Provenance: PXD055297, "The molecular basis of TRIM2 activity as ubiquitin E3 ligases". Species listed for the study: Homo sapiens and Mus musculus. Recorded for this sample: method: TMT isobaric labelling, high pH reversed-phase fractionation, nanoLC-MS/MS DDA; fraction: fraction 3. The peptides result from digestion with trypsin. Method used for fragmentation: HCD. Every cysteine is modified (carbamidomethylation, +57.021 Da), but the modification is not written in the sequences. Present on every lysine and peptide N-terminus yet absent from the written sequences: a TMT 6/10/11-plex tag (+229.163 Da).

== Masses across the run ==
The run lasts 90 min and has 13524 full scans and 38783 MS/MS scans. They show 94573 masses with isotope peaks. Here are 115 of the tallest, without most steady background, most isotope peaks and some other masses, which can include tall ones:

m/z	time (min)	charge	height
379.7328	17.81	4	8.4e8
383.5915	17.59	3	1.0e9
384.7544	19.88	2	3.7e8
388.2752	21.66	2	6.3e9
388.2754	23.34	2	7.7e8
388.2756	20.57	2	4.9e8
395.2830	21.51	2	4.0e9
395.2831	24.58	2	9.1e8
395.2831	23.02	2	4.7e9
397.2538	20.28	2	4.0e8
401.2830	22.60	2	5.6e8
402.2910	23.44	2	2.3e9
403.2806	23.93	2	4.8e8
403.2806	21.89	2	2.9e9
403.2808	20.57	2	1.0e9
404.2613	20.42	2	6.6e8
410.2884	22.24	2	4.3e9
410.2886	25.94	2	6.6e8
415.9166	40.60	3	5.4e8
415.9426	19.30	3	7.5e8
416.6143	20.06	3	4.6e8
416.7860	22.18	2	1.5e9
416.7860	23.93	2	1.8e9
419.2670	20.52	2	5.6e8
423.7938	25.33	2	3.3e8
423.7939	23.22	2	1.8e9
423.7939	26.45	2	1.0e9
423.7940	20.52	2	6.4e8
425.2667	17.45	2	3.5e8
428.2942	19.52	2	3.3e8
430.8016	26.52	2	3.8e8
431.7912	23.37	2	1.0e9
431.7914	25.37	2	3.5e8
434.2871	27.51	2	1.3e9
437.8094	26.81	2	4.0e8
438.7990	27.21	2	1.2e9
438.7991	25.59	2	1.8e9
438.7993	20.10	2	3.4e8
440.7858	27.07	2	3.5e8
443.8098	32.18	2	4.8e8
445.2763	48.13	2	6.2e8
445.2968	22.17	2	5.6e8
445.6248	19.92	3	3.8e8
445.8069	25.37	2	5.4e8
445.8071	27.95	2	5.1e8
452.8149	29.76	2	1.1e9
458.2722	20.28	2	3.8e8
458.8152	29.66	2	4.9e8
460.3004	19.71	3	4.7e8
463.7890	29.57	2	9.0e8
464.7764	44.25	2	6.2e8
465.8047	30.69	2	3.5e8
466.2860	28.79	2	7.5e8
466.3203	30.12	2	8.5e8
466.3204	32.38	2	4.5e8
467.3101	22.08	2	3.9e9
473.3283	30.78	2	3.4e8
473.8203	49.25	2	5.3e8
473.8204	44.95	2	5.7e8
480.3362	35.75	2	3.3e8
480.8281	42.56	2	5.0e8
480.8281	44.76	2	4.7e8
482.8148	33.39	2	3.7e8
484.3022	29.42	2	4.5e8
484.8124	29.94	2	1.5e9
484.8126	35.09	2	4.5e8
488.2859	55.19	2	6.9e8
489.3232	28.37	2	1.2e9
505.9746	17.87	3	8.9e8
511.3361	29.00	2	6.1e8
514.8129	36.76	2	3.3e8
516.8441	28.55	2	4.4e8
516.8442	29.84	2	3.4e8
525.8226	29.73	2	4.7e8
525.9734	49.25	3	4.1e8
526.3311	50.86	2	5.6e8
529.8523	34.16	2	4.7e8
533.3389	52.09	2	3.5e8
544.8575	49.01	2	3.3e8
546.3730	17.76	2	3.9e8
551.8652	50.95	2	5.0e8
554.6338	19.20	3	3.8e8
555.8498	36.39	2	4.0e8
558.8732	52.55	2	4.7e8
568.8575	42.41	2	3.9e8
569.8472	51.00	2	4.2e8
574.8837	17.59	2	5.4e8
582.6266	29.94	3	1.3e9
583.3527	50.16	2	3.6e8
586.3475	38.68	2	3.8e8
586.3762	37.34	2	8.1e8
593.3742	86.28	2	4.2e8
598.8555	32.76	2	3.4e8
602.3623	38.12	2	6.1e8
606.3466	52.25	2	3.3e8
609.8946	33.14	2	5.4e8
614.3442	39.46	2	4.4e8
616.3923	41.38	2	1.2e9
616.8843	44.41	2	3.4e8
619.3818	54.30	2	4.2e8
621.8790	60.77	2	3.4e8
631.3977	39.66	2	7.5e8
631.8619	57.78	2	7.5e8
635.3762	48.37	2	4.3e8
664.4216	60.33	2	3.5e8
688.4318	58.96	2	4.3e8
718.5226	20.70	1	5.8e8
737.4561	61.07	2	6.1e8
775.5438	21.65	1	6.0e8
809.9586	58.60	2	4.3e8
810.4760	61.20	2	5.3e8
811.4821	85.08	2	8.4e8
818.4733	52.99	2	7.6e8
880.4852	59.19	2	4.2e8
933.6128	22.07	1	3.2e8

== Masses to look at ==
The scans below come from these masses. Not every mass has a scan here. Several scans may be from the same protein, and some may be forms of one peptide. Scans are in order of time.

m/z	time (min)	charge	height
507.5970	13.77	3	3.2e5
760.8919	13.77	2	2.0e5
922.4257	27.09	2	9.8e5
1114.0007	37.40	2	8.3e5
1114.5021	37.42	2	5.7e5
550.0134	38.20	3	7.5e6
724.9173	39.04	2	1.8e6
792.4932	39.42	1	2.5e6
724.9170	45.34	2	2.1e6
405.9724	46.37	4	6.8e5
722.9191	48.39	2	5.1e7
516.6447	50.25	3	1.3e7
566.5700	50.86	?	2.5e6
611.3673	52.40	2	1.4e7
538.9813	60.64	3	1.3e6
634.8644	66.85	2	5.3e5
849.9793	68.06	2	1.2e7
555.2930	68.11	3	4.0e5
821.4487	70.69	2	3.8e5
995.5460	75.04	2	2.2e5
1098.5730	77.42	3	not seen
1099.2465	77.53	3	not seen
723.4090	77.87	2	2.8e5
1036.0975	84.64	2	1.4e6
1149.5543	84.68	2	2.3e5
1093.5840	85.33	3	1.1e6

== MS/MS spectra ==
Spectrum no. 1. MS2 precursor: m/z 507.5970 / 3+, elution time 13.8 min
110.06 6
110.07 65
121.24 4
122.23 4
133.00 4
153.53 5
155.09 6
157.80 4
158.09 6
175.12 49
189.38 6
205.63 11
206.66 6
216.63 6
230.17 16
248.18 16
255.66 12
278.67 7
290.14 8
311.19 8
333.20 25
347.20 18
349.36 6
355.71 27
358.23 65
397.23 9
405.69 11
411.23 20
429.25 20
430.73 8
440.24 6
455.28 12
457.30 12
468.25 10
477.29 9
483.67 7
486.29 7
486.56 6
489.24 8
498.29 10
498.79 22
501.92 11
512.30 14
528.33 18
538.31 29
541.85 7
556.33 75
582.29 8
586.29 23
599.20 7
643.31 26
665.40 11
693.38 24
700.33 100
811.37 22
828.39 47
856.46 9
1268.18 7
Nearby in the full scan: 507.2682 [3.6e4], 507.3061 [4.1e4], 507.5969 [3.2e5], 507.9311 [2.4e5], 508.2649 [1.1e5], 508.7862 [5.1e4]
Fragment assignments: 175.12 y1; 290.14 y2; 489.24 y4; 586.29 y5; 643.31 y6; 700.33 y7; 828.39 y8; 582.29 y11^2; 358.23 b1; 455.28 b2; 556.33 b3; 693.38 b4; 347.20 b4^2; 411.23 b5^2; 468.25 b7^2; 158.09 y1-17; 811.37 y8-17; 405.69 y8-18^2; 538.31 b3-18; 430.73 b6-18^2; 528.33 a3; 501.92 prec-17^3; 110.07 imm(H); 230.17 tag ion
Putative peptide: QPTHQGGPAQDR (99%)

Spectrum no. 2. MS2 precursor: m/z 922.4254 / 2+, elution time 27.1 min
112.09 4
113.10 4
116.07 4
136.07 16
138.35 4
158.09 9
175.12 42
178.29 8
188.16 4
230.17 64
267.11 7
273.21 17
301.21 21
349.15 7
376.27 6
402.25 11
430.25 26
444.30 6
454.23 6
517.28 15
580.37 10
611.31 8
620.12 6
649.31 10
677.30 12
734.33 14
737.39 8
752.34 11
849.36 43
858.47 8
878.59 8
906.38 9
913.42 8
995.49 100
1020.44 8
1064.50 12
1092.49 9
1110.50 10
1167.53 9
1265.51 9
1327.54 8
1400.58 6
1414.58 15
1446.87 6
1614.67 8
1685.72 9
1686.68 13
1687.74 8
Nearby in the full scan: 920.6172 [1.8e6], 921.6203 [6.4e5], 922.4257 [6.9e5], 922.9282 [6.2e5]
Fragment assignments: 175.12 y1; 737.39 y6; 995.49 y9; 1110.50 y10; 1167.53 y11; 1327.54 y12; 1414.58 y13; 301.21 b1; 430.25 b2; 517.28 b3; 677.30 b4; 734.33 b5; 849.36 b6; 906.38 b7; 1020.44 b8; 1265.51 b11; 158.09 y1-17; 1092.49 y10-18; 273.21 a1; 402.25 a2; 649.31 a4; 913.42 prec-18^2; 349.15 int(GYQ); 112.09 imm(R-17); 136.07 imm(Y); 230.17 tag ion
Putative peptide: AESCGN[+0.9840]GNSTGYQIR (99%)

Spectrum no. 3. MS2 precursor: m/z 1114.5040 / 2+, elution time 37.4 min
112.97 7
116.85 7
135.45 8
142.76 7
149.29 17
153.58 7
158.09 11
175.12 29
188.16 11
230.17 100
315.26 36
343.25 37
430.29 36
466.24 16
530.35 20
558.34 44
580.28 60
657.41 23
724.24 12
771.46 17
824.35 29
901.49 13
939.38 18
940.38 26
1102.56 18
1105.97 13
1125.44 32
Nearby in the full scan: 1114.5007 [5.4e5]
Fragment assignments: 175.12 y1; 466.24 y4; 580.28 y5; 824.35 y7; 939.38 y8; 1125.44 y10; 343.25 b1; 430.29 b2; 558.34 b3; 657.41 b4; 771.46 b5; 1102.56 b8; 158.09 y1-17; 315.26 a1; 530.35 a3; 230.17 tag ion; 940.38 y8 13C
Putative peptide: LSQVNESDADDEDNYGAR isolated at M+1 (99%)

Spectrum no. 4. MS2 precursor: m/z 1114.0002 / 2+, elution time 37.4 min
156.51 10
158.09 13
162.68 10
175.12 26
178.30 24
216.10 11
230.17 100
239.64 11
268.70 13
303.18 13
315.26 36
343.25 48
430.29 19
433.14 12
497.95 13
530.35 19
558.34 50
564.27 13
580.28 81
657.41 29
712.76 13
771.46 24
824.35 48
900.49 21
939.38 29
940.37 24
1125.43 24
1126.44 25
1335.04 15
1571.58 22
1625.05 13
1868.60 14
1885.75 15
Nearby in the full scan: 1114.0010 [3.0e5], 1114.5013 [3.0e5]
Fragment assignments: 175.12 y1; 303.18 y3; 580.28 y5; 824.35 y7; 939.38 y8; 1125.43 y10; 343.25 b1; 430.29 b2; 558.34 b3; 657.41 b4; 771.46 b5; 900.49 b6; 158.09 y1-17; 315.26 a1; 530.35 a3; 216.10 int(SQ); 230.17 tag ion
Putative peptide: LSQVNESDADDEDNYGAR (99%)

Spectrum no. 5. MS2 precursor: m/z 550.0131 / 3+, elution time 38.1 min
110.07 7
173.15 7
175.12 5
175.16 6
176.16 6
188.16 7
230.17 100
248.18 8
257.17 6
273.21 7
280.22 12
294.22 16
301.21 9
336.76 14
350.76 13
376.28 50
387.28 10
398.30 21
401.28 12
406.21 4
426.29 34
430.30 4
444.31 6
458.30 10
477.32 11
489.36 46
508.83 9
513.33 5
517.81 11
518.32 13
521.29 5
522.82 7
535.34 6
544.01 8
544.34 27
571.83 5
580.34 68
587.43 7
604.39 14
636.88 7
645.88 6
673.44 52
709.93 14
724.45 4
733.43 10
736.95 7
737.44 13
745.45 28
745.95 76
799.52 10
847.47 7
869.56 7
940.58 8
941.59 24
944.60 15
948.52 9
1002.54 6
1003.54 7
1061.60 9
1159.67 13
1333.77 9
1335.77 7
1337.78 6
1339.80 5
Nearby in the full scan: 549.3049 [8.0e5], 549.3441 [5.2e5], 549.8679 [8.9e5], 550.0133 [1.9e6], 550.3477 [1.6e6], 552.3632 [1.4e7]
Fragment assignments: 376.28 y1; 489.36 y2; 604.39 y3; 733.43 y4; 847.47 y5; 948.52 y6; 1061.60 y7; 587.43 b1; 294.22 b1^2; 350.76 b2^2; 401.28 b3^2; 458.30 b4^2; 522.82 b5^2; 1159.67 b6; 580.34 b6^2; 636.88 b7^2; 571.83 b6-17^2; 544.01 prec-18^3; 544.34 prec-17^3; 230.17 tag ion
Putative peptide: KLTNEDIK (99%)

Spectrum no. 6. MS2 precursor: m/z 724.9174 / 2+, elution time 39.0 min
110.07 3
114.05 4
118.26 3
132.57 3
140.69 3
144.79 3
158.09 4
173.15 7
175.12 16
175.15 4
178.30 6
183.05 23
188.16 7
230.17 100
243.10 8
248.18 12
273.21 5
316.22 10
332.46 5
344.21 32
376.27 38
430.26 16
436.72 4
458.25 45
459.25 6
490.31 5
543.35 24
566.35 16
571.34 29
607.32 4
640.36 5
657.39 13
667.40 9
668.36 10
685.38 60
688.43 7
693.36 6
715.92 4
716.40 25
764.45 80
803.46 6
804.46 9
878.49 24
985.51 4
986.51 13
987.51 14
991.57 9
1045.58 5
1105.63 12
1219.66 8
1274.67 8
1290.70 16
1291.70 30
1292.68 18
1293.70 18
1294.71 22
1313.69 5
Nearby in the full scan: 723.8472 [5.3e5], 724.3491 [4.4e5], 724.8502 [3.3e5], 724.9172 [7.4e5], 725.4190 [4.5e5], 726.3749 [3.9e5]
Fragment assignments: 376.27 y1; 566.35 y2; 667.40 y3; 764.45 y4; 878.49 y5; 991.57 y6; 1105.63 y7; 344.21 b1; 458.25 b2; 571.34 b3; 685.38 b4; 668.36 b4-17; 316.22 a1; 430.26 a2; 543.35 a3; 657.39 a4; 715.92 prec-18^2; 716.40 prec-17^2; 230.17 tag ion
Putative peptide: NNLNPTW[+3.9949]K (90%)

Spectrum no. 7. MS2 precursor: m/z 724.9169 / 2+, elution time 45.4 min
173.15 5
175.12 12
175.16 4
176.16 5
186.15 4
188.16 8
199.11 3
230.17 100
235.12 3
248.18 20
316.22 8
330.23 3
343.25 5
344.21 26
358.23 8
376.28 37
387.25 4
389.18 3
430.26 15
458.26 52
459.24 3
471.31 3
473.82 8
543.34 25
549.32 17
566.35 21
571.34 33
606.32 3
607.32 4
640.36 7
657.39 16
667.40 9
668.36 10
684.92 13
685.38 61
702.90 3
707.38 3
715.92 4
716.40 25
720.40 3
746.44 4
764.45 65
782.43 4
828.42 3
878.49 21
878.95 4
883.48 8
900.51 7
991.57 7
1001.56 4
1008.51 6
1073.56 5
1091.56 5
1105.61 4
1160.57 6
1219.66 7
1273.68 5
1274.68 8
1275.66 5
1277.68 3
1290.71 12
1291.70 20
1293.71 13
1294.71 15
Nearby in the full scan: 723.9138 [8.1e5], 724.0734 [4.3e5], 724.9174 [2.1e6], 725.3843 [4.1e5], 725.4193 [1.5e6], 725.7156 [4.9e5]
Same precursor as scan 6, but 6 min later. Recurring here: that scan's b4, y1, y2, y3, y4, y5, y6 and y7.
Fragment assignments: 376.28 y1; 566.35 y2; 667.40 y3; 764.45 y4; 878.49 y5; 991.57 y6; 1105.61 y7; 344.21 b1; 458.26 b2; 571.34 b3; 685.38 b4; 782.43 b5; 883.48 b6; 1073.56 b7; 549.32 y2-17; 746.44 y4-18; 668.36 b4-17; 316.22 a1; 430.26 a2; 543.34 a3; 657.39 a4; 715.92 prec-18^2; 716.40 prec-17^2; 199.11 int(PT); 230.17 tag ion
Putative peptide: NNLNPTW[+3.9949]K (90%)

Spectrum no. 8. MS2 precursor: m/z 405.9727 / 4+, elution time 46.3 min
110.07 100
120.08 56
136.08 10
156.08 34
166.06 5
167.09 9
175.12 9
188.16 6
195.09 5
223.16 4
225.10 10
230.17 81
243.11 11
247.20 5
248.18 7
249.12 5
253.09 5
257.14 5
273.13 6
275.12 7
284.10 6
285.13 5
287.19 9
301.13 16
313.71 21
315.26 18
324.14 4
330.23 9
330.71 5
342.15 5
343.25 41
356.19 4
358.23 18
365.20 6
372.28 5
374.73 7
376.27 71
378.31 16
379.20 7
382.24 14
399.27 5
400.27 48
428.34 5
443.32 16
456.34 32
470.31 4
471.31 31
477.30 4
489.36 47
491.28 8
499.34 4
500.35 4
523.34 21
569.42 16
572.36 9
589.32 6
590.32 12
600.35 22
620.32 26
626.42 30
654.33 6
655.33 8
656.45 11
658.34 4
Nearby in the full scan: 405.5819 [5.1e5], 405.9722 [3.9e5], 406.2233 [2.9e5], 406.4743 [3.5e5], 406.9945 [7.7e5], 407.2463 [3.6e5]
Fragment assignments: 376.27 y1; 523.34 y2; 330.71 y3^2; 358.23 b1; 620.32 b3; 379.20 b4^2; 330.23 a1; 477.30 a2; 342.15 int(HFG); 110.07 imm(H); 120.08 imm(F); 230.17 tag ion
Putative peptide: QFDHFGHFK (99%)

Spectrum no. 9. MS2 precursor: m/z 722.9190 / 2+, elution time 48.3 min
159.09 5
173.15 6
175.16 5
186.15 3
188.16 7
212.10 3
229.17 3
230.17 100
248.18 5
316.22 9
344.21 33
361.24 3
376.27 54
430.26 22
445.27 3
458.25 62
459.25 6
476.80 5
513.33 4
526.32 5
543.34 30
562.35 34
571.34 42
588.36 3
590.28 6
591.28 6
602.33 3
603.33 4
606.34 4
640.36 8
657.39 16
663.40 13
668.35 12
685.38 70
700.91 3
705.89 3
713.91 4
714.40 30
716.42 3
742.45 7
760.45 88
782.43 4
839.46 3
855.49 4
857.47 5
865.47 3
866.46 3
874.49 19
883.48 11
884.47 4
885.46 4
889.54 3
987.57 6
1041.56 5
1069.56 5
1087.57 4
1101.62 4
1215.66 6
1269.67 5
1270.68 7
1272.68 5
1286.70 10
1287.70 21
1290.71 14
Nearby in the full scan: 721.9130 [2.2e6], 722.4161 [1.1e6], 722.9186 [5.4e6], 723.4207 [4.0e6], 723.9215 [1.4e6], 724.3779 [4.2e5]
Against scan 7, the neutral mass is about 4.00 Da lighter. The peaks in common include that scan's b1, b2, b3, b4, b5, b6 and y1. Shifted by that mass: scan 7's b7 to 1069.56, y2 to 562.35, y3 to 663.40, y4 to 760.45, y5 to 874.49.
Fragment assignments: 376.27 y1; 562.35 y2; 663.40 y3; 760.45 y4; 874.49 y5; 987.57 y6; 1101.62 y7; 344.21 b1; 458.25 b2; 571.34 b3; 685.38 b4; 782.43 b5; 883.48 b6; 1069.56 b7; 742.45 y4-18; 857.47 y5-17; 668.35 b4-17; 865.47 b6-18; 866.46 b6-17; 316.22 a1; 430.26 a2; 543.34 a3; 657.39 a4; 855.49 a6; 1041.56 a7; 713.91 prec-18^2; 714.40 prec-17^2; 212.10 int(NP); 159.09 imm(W); 230.17 tag ion
Putative peptide: NNLNPTWK (99%)

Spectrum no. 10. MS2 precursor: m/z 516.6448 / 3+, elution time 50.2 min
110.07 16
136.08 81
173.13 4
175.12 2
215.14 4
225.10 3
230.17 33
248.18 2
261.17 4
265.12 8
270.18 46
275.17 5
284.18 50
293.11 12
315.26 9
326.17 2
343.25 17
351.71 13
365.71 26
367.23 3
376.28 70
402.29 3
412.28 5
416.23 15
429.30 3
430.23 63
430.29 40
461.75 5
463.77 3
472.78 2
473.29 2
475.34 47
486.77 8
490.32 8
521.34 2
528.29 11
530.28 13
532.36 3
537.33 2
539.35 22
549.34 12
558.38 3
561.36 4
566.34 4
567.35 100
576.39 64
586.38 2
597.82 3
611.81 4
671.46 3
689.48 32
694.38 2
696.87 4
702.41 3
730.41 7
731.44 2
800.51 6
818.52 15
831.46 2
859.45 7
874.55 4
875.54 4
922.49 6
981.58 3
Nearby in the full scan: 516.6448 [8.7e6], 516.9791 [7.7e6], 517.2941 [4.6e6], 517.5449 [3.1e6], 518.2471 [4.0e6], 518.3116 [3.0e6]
Fragment assignments: 376.28 y1; 475.34 y2; 576.39 y3; 689.48 y4; 818.52 y5; 981.58 y6; 343.25 b1; 430.29 b2; 567.35 b3; 284.18 b3^2; 730.41 b4; 365.71 b4^2; 859.45 b5; 430.23 b5^2; 486.77 b6^2; 558.38 y3-18; 671.46 y4-18; 800.51 y5-18; 412.28 b2-18; 549.34 b3-18; 275.17 b3-18^2; 528.29 b7-18^2; 315.26 a1; 402.29 a2; 539.35 a3; 702.41 a4; 831.46 a5; 215.14 int(LT); 225.10 int(SH); 265.12 int(YE-28); 293.11 int(YE); 110.07 imm(H); 136.08 imm(Y); 230.17 tag ion
Putative peptide: ISHYELTVK (99%)

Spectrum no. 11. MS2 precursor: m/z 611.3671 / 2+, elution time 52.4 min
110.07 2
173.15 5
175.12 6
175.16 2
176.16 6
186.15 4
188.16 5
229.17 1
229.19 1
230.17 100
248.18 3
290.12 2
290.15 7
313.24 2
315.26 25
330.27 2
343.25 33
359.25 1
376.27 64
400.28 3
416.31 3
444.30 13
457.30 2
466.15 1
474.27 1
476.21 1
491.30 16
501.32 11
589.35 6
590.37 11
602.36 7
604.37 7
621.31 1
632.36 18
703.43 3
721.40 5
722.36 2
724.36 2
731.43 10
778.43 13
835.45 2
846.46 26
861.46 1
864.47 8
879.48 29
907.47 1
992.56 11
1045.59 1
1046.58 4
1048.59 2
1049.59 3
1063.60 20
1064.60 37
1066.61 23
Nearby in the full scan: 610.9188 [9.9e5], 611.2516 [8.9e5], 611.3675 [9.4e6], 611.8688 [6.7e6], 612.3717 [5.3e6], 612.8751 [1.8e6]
Fragment assignments: 376.27 y1; 491.30 y2; 590.37 y3; 721.40 y4; 778.43 y5; 879.48 y6; 343.25 b1; 444.30 b2; 501.32 b3; 632.36 b4; 731.43 b5; 846.46 b6; 359.25 y1-17; 474.27 y2-17; 861.46 y6-18; 315.26 a1; 416.31 a2; 604.37 a4; 703.43 a5; 602.36 prec-18^2; 290.12 int(TGM); 230.17 tag ion
Putative peptide: LTGMVDK (99%)

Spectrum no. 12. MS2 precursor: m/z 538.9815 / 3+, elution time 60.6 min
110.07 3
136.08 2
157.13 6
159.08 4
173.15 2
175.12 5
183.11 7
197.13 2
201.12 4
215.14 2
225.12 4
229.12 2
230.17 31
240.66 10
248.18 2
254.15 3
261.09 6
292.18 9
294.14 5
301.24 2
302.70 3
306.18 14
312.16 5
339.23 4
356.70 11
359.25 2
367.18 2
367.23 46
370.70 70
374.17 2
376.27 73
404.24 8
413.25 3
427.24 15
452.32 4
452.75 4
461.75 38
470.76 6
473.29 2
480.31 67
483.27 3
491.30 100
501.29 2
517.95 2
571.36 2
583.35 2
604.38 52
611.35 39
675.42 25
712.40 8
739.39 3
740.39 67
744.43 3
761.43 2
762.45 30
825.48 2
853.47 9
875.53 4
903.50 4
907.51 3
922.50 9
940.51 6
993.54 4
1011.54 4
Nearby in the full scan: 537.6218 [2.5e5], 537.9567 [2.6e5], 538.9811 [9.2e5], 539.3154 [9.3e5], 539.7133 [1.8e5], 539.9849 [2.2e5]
Fragment assignments: 376.27 y1; 491.30 y2; 604.38 y3; 302.70 y3^2; 675.42 y4; 762.45 y5; 875.53 y6; 367.23 b1; 480.31 b2; 240.66 b2^2; 611.35 b3; 306.18 b3^2; 740.39 b4; 370.70 b4^2; 853.47 b5; 427.24 b5^2; 940.51 b6; 470.76 b6^2; 1011.54 b7; 359.25 y1-17; 473.29 y2-18; 922.50 b6-18; 461.75 b6-18^2; 993.54 b7-18; 339.23 a1; 452.32 a2; 583.35 a3; 712.40 a4; 159.08 int(SA); 183.11 int(LS-18); 201.12 int(LS); 229.12 int(LD); 261.09 int(ME); 374.17 int(LME); 110.07 imm(H); 230.17 tag ion
Putative peptide: HLMELSALDK (99%)

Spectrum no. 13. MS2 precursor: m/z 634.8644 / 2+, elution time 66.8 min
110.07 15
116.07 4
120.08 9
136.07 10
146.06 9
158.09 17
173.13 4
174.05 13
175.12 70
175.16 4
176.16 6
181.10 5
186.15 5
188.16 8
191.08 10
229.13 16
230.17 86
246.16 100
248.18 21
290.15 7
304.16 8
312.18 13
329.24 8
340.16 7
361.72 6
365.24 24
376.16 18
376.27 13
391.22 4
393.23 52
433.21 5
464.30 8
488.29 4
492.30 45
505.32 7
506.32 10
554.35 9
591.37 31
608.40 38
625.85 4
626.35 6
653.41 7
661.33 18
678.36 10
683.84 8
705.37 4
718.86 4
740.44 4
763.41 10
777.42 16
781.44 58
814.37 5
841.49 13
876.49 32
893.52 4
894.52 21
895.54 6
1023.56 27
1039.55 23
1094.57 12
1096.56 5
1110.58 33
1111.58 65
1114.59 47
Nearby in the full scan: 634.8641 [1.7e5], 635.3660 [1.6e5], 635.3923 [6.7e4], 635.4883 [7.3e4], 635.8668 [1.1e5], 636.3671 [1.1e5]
Fragment assignments: 175.12 y1; 246.16 y2; 488.29 y4; 678.36 y5; 777.42 y6; 876.49 y7; 393.23 b1; 492.30 b2; 591.37 b3; 781.44 b4; 894.52 b5; 1023.56 b6; 158.09 y1-17; 229.13 y2-17; 661.33 y5-17; 365.24 a1; 464.30 a2; 625.85 prec-18^2; 626.35 prec-17^2; 290.15 int(VW[+3.9949]); 304.16 int(W[+3.9949]I); 433.21 int(W[+3.9949]IE); 136.07 imm(Y); 230.17 tag ion
Putative peptide: YVVW[+3.9949]IEAR (90%)

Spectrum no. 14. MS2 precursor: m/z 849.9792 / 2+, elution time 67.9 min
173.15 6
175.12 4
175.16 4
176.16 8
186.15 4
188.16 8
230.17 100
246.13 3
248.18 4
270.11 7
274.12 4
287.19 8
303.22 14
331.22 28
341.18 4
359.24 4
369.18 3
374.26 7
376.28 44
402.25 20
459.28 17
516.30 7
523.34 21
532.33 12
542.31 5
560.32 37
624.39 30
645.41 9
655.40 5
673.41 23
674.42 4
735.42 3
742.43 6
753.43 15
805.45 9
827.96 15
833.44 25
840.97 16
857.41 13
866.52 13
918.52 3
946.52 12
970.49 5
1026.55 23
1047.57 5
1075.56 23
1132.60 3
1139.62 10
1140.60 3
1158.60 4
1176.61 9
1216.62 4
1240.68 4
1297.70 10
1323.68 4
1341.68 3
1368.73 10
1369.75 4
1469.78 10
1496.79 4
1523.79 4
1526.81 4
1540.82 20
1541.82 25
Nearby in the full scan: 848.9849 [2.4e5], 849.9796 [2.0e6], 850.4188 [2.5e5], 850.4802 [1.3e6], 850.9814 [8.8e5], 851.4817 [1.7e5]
Fragment assignments: 376.28 y1; 523.34 y2; 624.39 y3; 753.43 y4; 866.52 y5; 1026.55 y6; 1139.62 y7; 1240.68 y8; 1297.70 y9; 1368.73 y10; 331.22 b1; 402.25 b2; 459.28 b3; 560.32 b4; 673.41 b5; 833.44 b6; 946.52 b7; 1075.56 b8; 1176.61 b9; 1323.68 b10; 735.42 y4-18; 542.31 b4-18; 655.40 b5-18; 1158.60 b9-18; 303.22 a1; 374.26 a2; 532.33 a4; 645.41 a5; 805.45 a6; 1047.57 a8; 840.97 prec-18^2; 246.13 int(IC-28); 274.12 int(IC); 230.17 tag ion
Putative peptide: TAGTICLETFK (99%)

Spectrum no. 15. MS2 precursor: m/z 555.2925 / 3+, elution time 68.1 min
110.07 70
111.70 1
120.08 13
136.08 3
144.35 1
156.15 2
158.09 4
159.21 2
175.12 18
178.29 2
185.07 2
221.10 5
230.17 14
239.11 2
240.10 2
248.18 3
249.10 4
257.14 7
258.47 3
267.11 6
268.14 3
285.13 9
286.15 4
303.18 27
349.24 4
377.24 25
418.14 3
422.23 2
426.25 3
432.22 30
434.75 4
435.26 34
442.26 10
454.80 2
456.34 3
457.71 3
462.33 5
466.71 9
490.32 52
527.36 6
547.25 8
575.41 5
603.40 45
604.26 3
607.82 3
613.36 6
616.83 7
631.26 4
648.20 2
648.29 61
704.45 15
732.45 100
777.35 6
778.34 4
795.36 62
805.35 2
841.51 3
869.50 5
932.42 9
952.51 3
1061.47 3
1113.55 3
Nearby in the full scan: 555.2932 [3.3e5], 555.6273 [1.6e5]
Fragment assignments: 175.12 y1; 303.18 y2; 432.22 y3; 547.25 y4; 648.29 y5; 795.36 y6; 932.42 y7; 466.71 y7^2; 1061.47 y8; 377.24 b1; 490.32 b2; 603.40 b3; 732.45 b4; 869.50 b5; 435.26 b5^2; 616.83 b8^2; 158.09 y1-17; 286.15 y2-17; 631.26 y5-17; 777.35 y6-18; 778.34 y6-17; 457.71 y7-18^2; 426.25 b5-18^2; 607.82 b8-18^2; 349.24 a1; 462.33 a2; 575.41 a3; 704.45 a4; 841.51 a5; 239.11 int(EH-28); 249.10 int(EH-18); 257.14 int(HF-28); 267.11 int(EH); 285.13 int(HF); 110.07 imm(H); 120.08 imm(F); 230.17 tag ion
Putative peptide: FLLEHFTDEQR (99%)

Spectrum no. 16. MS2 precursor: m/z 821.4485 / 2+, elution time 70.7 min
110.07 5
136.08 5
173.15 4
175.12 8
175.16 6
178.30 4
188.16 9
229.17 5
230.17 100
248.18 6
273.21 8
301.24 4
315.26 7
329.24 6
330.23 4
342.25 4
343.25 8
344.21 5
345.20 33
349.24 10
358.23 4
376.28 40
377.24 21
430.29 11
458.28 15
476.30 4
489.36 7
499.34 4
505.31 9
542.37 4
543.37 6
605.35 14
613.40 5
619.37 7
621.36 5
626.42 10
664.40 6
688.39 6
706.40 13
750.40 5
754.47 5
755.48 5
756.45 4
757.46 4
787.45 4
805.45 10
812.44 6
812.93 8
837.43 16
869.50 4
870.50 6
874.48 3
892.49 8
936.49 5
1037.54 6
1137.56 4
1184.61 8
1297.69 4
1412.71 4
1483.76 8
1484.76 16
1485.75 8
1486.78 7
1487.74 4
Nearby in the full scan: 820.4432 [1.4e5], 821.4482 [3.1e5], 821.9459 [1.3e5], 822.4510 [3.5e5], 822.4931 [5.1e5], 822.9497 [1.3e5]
Fragment assignments: 376.28 y1; 505.31 y2; 619.37 y3; 750.40 y4; 837.43 y5; 936.49 y6; 1037.54 y7; 1184.61 y8; 1297.69 y9; 345.20 b1; 458.28 b2; 605.35 b3; 706.40 b4; 805.45 b5; 892.49 b6; 1137.56 b8; 688.39 b4-18; 787.45 b5-18; 874.48 b6-18; 430.29 a2; 812.44 prec-18^2; 812.93 prec-17^2; 230.17 tag ion
Putative peptide: DIFTVSMNEK (99%)

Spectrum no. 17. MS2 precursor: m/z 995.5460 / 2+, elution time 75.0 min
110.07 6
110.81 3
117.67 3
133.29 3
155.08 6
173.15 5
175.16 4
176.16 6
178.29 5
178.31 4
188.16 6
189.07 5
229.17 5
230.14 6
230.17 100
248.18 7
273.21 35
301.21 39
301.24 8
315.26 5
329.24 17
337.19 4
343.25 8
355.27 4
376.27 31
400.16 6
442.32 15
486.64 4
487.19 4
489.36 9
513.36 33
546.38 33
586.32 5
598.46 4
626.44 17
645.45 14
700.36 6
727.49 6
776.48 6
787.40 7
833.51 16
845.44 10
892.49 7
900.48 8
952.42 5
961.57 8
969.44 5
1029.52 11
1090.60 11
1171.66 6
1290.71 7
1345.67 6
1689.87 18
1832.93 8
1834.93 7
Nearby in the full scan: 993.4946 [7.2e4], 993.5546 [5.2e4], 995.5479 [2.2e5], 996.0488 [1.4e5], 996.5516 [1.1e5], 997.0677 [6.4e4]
Fragment assignments: 376.27 y1; 489.36 y2; 546.38 y3; 645.45 y4; 776.48 y5; 833.51 y6; 961.57 y7; 1090.60 y8; 1290.71 y10; 1689.87 y14; 845.44 y14^2; 301.21 b1; 586.32 b4; 700.36 b5; 787.40 b6; 900.48 b7; 1029.52 b8; 273.21 a1; 155.08 int(PG); 189.07 int(GM); 400.16 int(PGMN); 487.19 int(PGMNS); 230.17 tag ion
Putative peptide: APGMNSLEQGMVGLK (99%)

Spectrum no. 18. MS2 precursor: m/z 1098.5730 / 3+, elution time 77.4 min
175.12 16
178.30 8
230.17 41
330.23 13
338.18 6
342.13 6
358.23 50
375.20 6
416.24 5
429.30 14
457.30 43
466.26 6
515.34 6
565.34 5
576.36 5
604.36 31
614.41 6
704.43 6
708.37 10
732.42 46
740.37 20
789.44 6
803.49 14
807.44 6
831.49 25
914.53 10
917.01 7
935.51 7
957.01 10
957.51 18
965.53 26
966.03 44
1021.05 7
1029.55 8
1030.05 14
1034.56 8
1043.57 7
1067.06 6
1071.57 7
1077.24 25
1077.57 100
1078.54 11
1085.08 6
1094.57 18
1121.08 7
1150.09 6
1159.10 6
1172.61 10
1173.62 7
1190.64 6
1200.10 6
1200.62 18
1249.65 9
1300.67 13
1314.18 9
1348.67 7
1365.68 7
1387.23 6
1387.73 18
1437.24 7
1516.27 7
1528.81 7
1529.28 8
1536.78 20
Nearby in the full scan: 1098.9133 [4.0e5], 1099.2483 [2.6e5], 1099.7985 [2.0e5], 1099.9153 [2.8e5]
Fragment assignments: 175.12 y1; 338.18 y2; 740.37 y6; 1094.57 y9; 789.44 y14^2; 917.01 y17^2; 965.53 y18^2; 1029.55 y19^2; 358.23 b1; 457.30 b2; 604.36 b3; 732.42 b4; 831.49 b5; 1190.64 y10-17; 957.01 y18-17^2; 1021.05 y19-17^2; 1085.08 y20-18^2; 1150.09 y21-17^2; 914.53 b6-64; 1043.57 b7-64; 1172.61 b8-64; 1300.67 b9-64; 330.23 a1; 429.30 a2; 576.36 a3; 704.43 a4; 1077.24 prec-64^3; 375.20 int(VFQ); 466.26 int(PPGTL); 565.34 int(PPGTLV); 230.17 tag ion; 957.51 y18-17^2 13C; 966.03 y18^2 13C; 1030.05 y19^2 13C
Putative peptide: QVFQVM[+15.9949]EEQPPGTLVGTIPTRPGFTYR (99%)

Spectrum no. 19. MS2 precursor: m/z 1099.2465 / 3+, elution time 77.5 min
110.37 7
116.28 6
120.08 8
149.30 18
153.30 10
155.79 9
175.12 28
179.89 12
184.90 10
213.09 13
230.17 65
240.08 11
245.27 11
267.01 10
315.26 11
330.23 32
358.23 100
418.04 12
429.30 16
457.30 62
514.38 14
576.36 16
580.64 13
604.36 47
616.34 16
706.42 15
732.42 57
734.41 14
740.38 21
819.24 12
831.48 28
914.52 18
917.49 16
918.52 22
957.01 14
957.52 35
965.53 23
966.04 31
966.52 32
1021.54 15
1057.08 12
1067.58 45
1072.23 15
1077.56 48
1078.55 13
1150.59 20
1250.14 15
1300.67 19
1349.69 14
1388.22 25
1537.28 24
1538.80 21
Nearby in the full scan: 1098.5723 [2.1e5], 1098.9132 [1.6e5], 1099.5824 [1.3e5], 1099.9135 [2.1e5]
Fragment assignments: 175.12 y1; 740.38 y6; 965.53 y18^2; 358.23 b1; 457.30 b2; 604.36 b3; 732.42 b4; 831.48 b5; 957.01 y18-17^2; 1300.67 b9-64; 330.23 a1; 429.30 a2; 576.36 a3; 120.08 imm(F); 230.17 tag ion; 966.04 y18^2 13C
Putative peptide: QVFQVM[+15.9949]EEQPPGTLVGTIPTRPGFTYR isolated at M+2 (85%); else other (15%)

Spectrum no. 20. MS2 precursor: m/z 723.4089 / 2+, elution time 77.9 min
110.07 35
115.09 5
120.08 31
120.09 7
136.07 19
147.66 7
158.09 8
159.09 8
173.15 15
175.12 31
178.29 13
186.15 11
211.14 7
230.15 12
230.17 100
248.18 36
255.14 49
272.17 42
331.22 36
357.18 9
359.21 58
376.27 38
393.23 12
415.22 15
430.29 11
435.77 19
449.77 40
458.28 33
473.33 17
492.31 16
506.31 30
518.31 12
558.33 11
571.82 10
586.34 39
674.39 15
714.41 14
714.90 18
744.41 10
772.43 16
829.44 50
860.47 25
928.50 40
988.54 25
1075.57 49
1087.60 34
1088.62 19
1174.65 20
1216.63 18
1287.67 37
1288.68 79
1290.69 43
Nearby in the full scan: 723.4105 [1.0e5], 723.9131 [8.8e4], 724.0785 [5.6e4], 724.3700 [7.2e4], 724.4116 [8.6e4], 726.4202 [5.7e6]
Fragment assignments: 175.12 y1; 272.17 y2; 518.31 y4; 674.39 y6; 860.47 y7; 988.54 y8; 1087.60 y9; 359.21 b1; 458.28 b2; 586.34 b3; 772.43 b4; 829.44 b5; 928.50 b6; 1075.57 b7; 1174.65 b8; 158.09 y1-17; 255.14 y2-17; 331.22 a1; 430.29 a2; 714.41 prec-18^2; 714.90 prec-17^2; 120.08 imm(F); 159.09 imm(W); 230.17 tag ion
Putative peptide: EVQWGVFVPR (99%)

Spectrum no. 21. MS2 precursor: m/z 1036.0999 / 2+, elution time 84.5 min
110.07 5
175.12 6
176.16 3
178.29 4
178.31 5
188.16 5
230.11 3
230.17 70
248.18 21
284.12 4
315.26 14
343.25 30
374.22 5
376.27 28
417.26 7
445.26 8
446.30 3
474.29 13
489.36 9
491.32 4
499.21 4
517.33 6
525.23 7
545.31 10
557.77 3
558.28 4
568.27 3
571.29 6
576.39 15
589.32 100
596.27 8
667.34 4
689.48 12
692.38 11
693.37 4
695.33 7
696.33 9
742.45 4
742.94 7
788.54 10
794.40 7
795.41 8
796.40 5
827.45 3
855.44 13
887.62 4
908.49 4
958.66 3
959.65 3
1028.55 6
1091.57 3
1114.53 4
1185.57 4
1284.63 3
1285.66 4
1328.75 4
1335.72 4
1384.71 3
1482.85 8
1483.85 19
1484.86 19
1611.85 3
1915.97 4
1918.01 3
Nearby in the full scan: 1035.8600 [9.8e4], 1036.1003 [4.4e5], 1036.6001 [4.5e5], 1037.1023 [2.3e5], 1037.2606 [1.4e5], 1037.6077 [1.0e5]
Fragment assignments: 376.27 y1; 489.36 y2; 576.39 y3; 689.48 y4; 788.54 y5; 887.62 y6; 958.66 y7; 1482.85 y12; 343.25 b1; 474.29 b2; 589.32 b3; 315.26 a1; 446.30 a2; 499.21 int(PSNEA); 525.23 int(PPSNE); 596.27 int(PPSNEA); 230.17 tag ion
Putative peptide: LMDPPSNEAVVLSIK (99%)

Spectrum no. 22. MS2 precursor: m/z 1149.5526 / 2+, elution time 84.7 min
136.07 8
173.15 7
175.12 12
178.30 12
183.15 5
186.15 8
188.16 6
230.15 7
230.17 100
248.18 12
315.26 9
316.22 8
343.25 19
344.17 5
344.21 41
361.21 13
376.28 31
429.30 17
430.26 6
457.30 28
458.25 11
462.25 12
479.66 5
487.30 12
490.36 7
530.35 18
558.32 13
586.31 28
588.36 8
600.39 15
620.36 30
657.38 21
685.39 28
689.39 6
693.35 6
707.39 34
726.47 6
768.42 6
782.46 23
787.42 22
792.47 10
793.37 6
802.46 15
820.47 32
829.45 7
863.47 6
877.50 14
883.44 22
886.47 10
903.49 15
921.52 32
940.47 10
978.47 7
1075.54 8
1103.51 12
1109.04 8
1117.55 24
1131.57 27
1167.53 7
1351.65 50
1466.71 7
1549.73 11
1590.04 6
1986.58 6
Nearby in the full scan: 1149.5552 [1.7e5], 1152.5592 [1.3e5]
Fragment assignments: 175.12 y1; 693.35 y5; 903.49 y7; 1131.57 y9; 1351.65 y11; 1466.71 y12; 344.21 b1; 458.25 b2; 586.31 b3; 685.39 b4; 1167.53 b8; 344.17 y2-17; 886.47 y7-17; 1549.73 y13-64; 768.42 b5-64; 940.47 b7-64; 316.22 a1; 430.26 a2; 558.32 a3; 657.38 a4; 1117.55 prec-64^2; 136.07 imm(Y); 230.17 tag ion
Putative peptide: NNQVM[+15.9949]DGYPMPIGQFWR (99%)

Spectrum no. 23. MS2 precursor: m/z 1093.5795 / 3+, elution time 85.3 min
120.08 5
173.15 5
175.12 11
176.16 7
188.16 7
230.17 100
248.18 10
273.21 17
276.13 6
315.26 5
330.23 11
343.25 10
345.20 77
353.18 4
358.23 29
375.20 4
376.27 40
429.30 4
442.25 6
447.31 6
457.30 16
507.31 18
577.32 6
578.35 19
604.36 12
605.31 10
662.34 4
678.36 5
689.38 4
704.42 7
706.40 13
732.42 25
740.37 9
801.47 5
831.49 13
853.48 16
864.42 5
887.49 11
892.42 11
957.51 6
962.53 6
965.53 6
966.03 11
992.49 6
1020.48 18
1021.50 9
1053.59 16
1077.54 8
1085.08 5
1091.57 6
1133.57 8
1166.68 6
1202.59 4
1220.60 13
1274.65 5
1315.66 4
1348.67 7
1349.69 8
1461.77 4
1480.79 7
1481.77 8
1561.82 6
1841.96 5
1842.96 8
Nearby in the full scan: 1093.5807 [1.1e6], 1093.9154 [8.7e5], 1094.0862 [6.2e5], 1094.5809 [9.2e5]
Fragment assignments: 175.12 y1; 740.37 y6; 965.53 y18^2; 358.23 b1; 457.30 b2; 604.36 b3; 732.42 b4; 831.49 b5; 962.53 b6; 1091.57 b7; 1220.60 b8; 1348.67 b9; 1077.54 y9-17; 1085.08 y20-18^2; 1461.77 b25-18^2; 330.23 a1; 429.30 a2; 353.18 int(PPGT); 375.20 int(VFQ); 120.08 imm(F); 230.17 tag ion; 966.03 y18^2 13C; 1349.69 b9 13C
Putative peptide: QVFQVMEEQPPGTLVGTIPTRPGFTYR isolated at M+1 (90%)

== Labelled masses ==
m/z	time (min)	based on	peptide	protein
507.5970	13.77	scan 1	QPTHQGGPAQDR	Skic2
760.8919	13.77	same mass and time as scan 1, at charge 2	QPTHQGGPAQDR	Skic2
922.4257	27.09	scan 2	AESCGN[+0.9840]GNSTGYQIR	Dhx36
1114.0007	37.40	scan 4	LSQVNESDADDEDNYGAR	Fat4
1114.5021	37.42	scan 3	LSQVNESDADDEDNYGAR isolated at M+1	Fat4
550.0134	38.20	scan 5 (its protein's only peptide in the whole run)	KLTNEDIK	Cdkn2aip (rests on one peptide)
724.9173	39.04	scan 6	NNLNPTW[+3.9949]K	Cpne1
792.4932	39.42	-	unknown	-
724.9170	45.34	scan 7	NNLNPTW[+3.9949]K	Cpne1
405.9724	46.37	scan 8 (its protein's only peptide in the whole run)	QFDHFGHFK	Znf131 (rests on one peptide)
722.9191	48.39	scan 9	NNLNPTWK	Cpne1
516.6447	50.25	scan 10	ISHYELTVK	Fat4
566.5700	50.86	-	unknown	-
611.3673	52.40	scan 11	LTGMVDK	Gspt1 (or a close relative)
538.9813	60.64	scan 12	HLMELSALDK	Dhx36
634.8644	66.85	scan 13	YVVW[+3.9949]IEAR	Fat4
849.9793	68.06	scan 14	TAGTICLETFK	Gspt1 (or a close relative)
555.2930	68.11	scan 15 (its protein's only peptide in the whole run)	FLLEHFTDEQR	Ncapd3 (rests on one peptide)
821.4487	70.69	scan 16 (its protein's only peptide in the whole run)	DIFTVSMNEK	Sult4a1 (rests on one peptide)
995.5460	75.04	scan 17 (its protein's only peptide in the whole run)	APGMNSLEQGMVGLK	Ythdf1 (rests on one peptide)
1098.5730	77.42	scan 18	QVFQVM[+15.9949]EEQPPGTLVGTIPTRPGFTYR	Fat4
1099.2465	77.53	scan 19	QVFQVM[+15.9949]EEQPPGTLVGTIPTRPGFTYR isolated at M+2	Fat4
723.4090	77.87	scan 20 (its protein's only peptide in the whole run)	EVQWGVFVPR	Wdr75 (rests on one peptide)
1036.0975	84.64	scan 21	LMDPPSNEAVVLSIK	Dhx36
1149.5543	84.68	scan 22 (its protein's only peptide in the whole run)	NNQVM[+15.9949]DGYPMPIGQFWR	Mmp14 (rests on one peptide)
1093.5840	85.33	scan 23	QVFQVMEEQPPGTLVGTIPTRPGFTYR isolated at M+1	Fat4

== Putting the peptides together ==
- Scans 2, 12 and 21: 3 peptides of ATP-dependent DNA/RNA helicase DHX36 (Dhx36, Q8VHK9). These scans cover residues 274-288 and 651-675 of its 1001 residues.
- Scans 3, 4, 10, 13, 18, 19 and 23: 4 peptides of Protocadherin Fat 4 (Fat4, Q2PZL6). These scans cover residues 47-73, 2637-2644, 2738-2746 and 4872-4889 of its 4981 residues.
- Scans 11 and 14: 2 peptides of Eukaryotic peptide chain release factor GTP-binding subunit ERF3A (Gspt1, Q8R050). These scans cover residues 234-240 and 596-606 of its 636 residues. Each could also come from a close relative.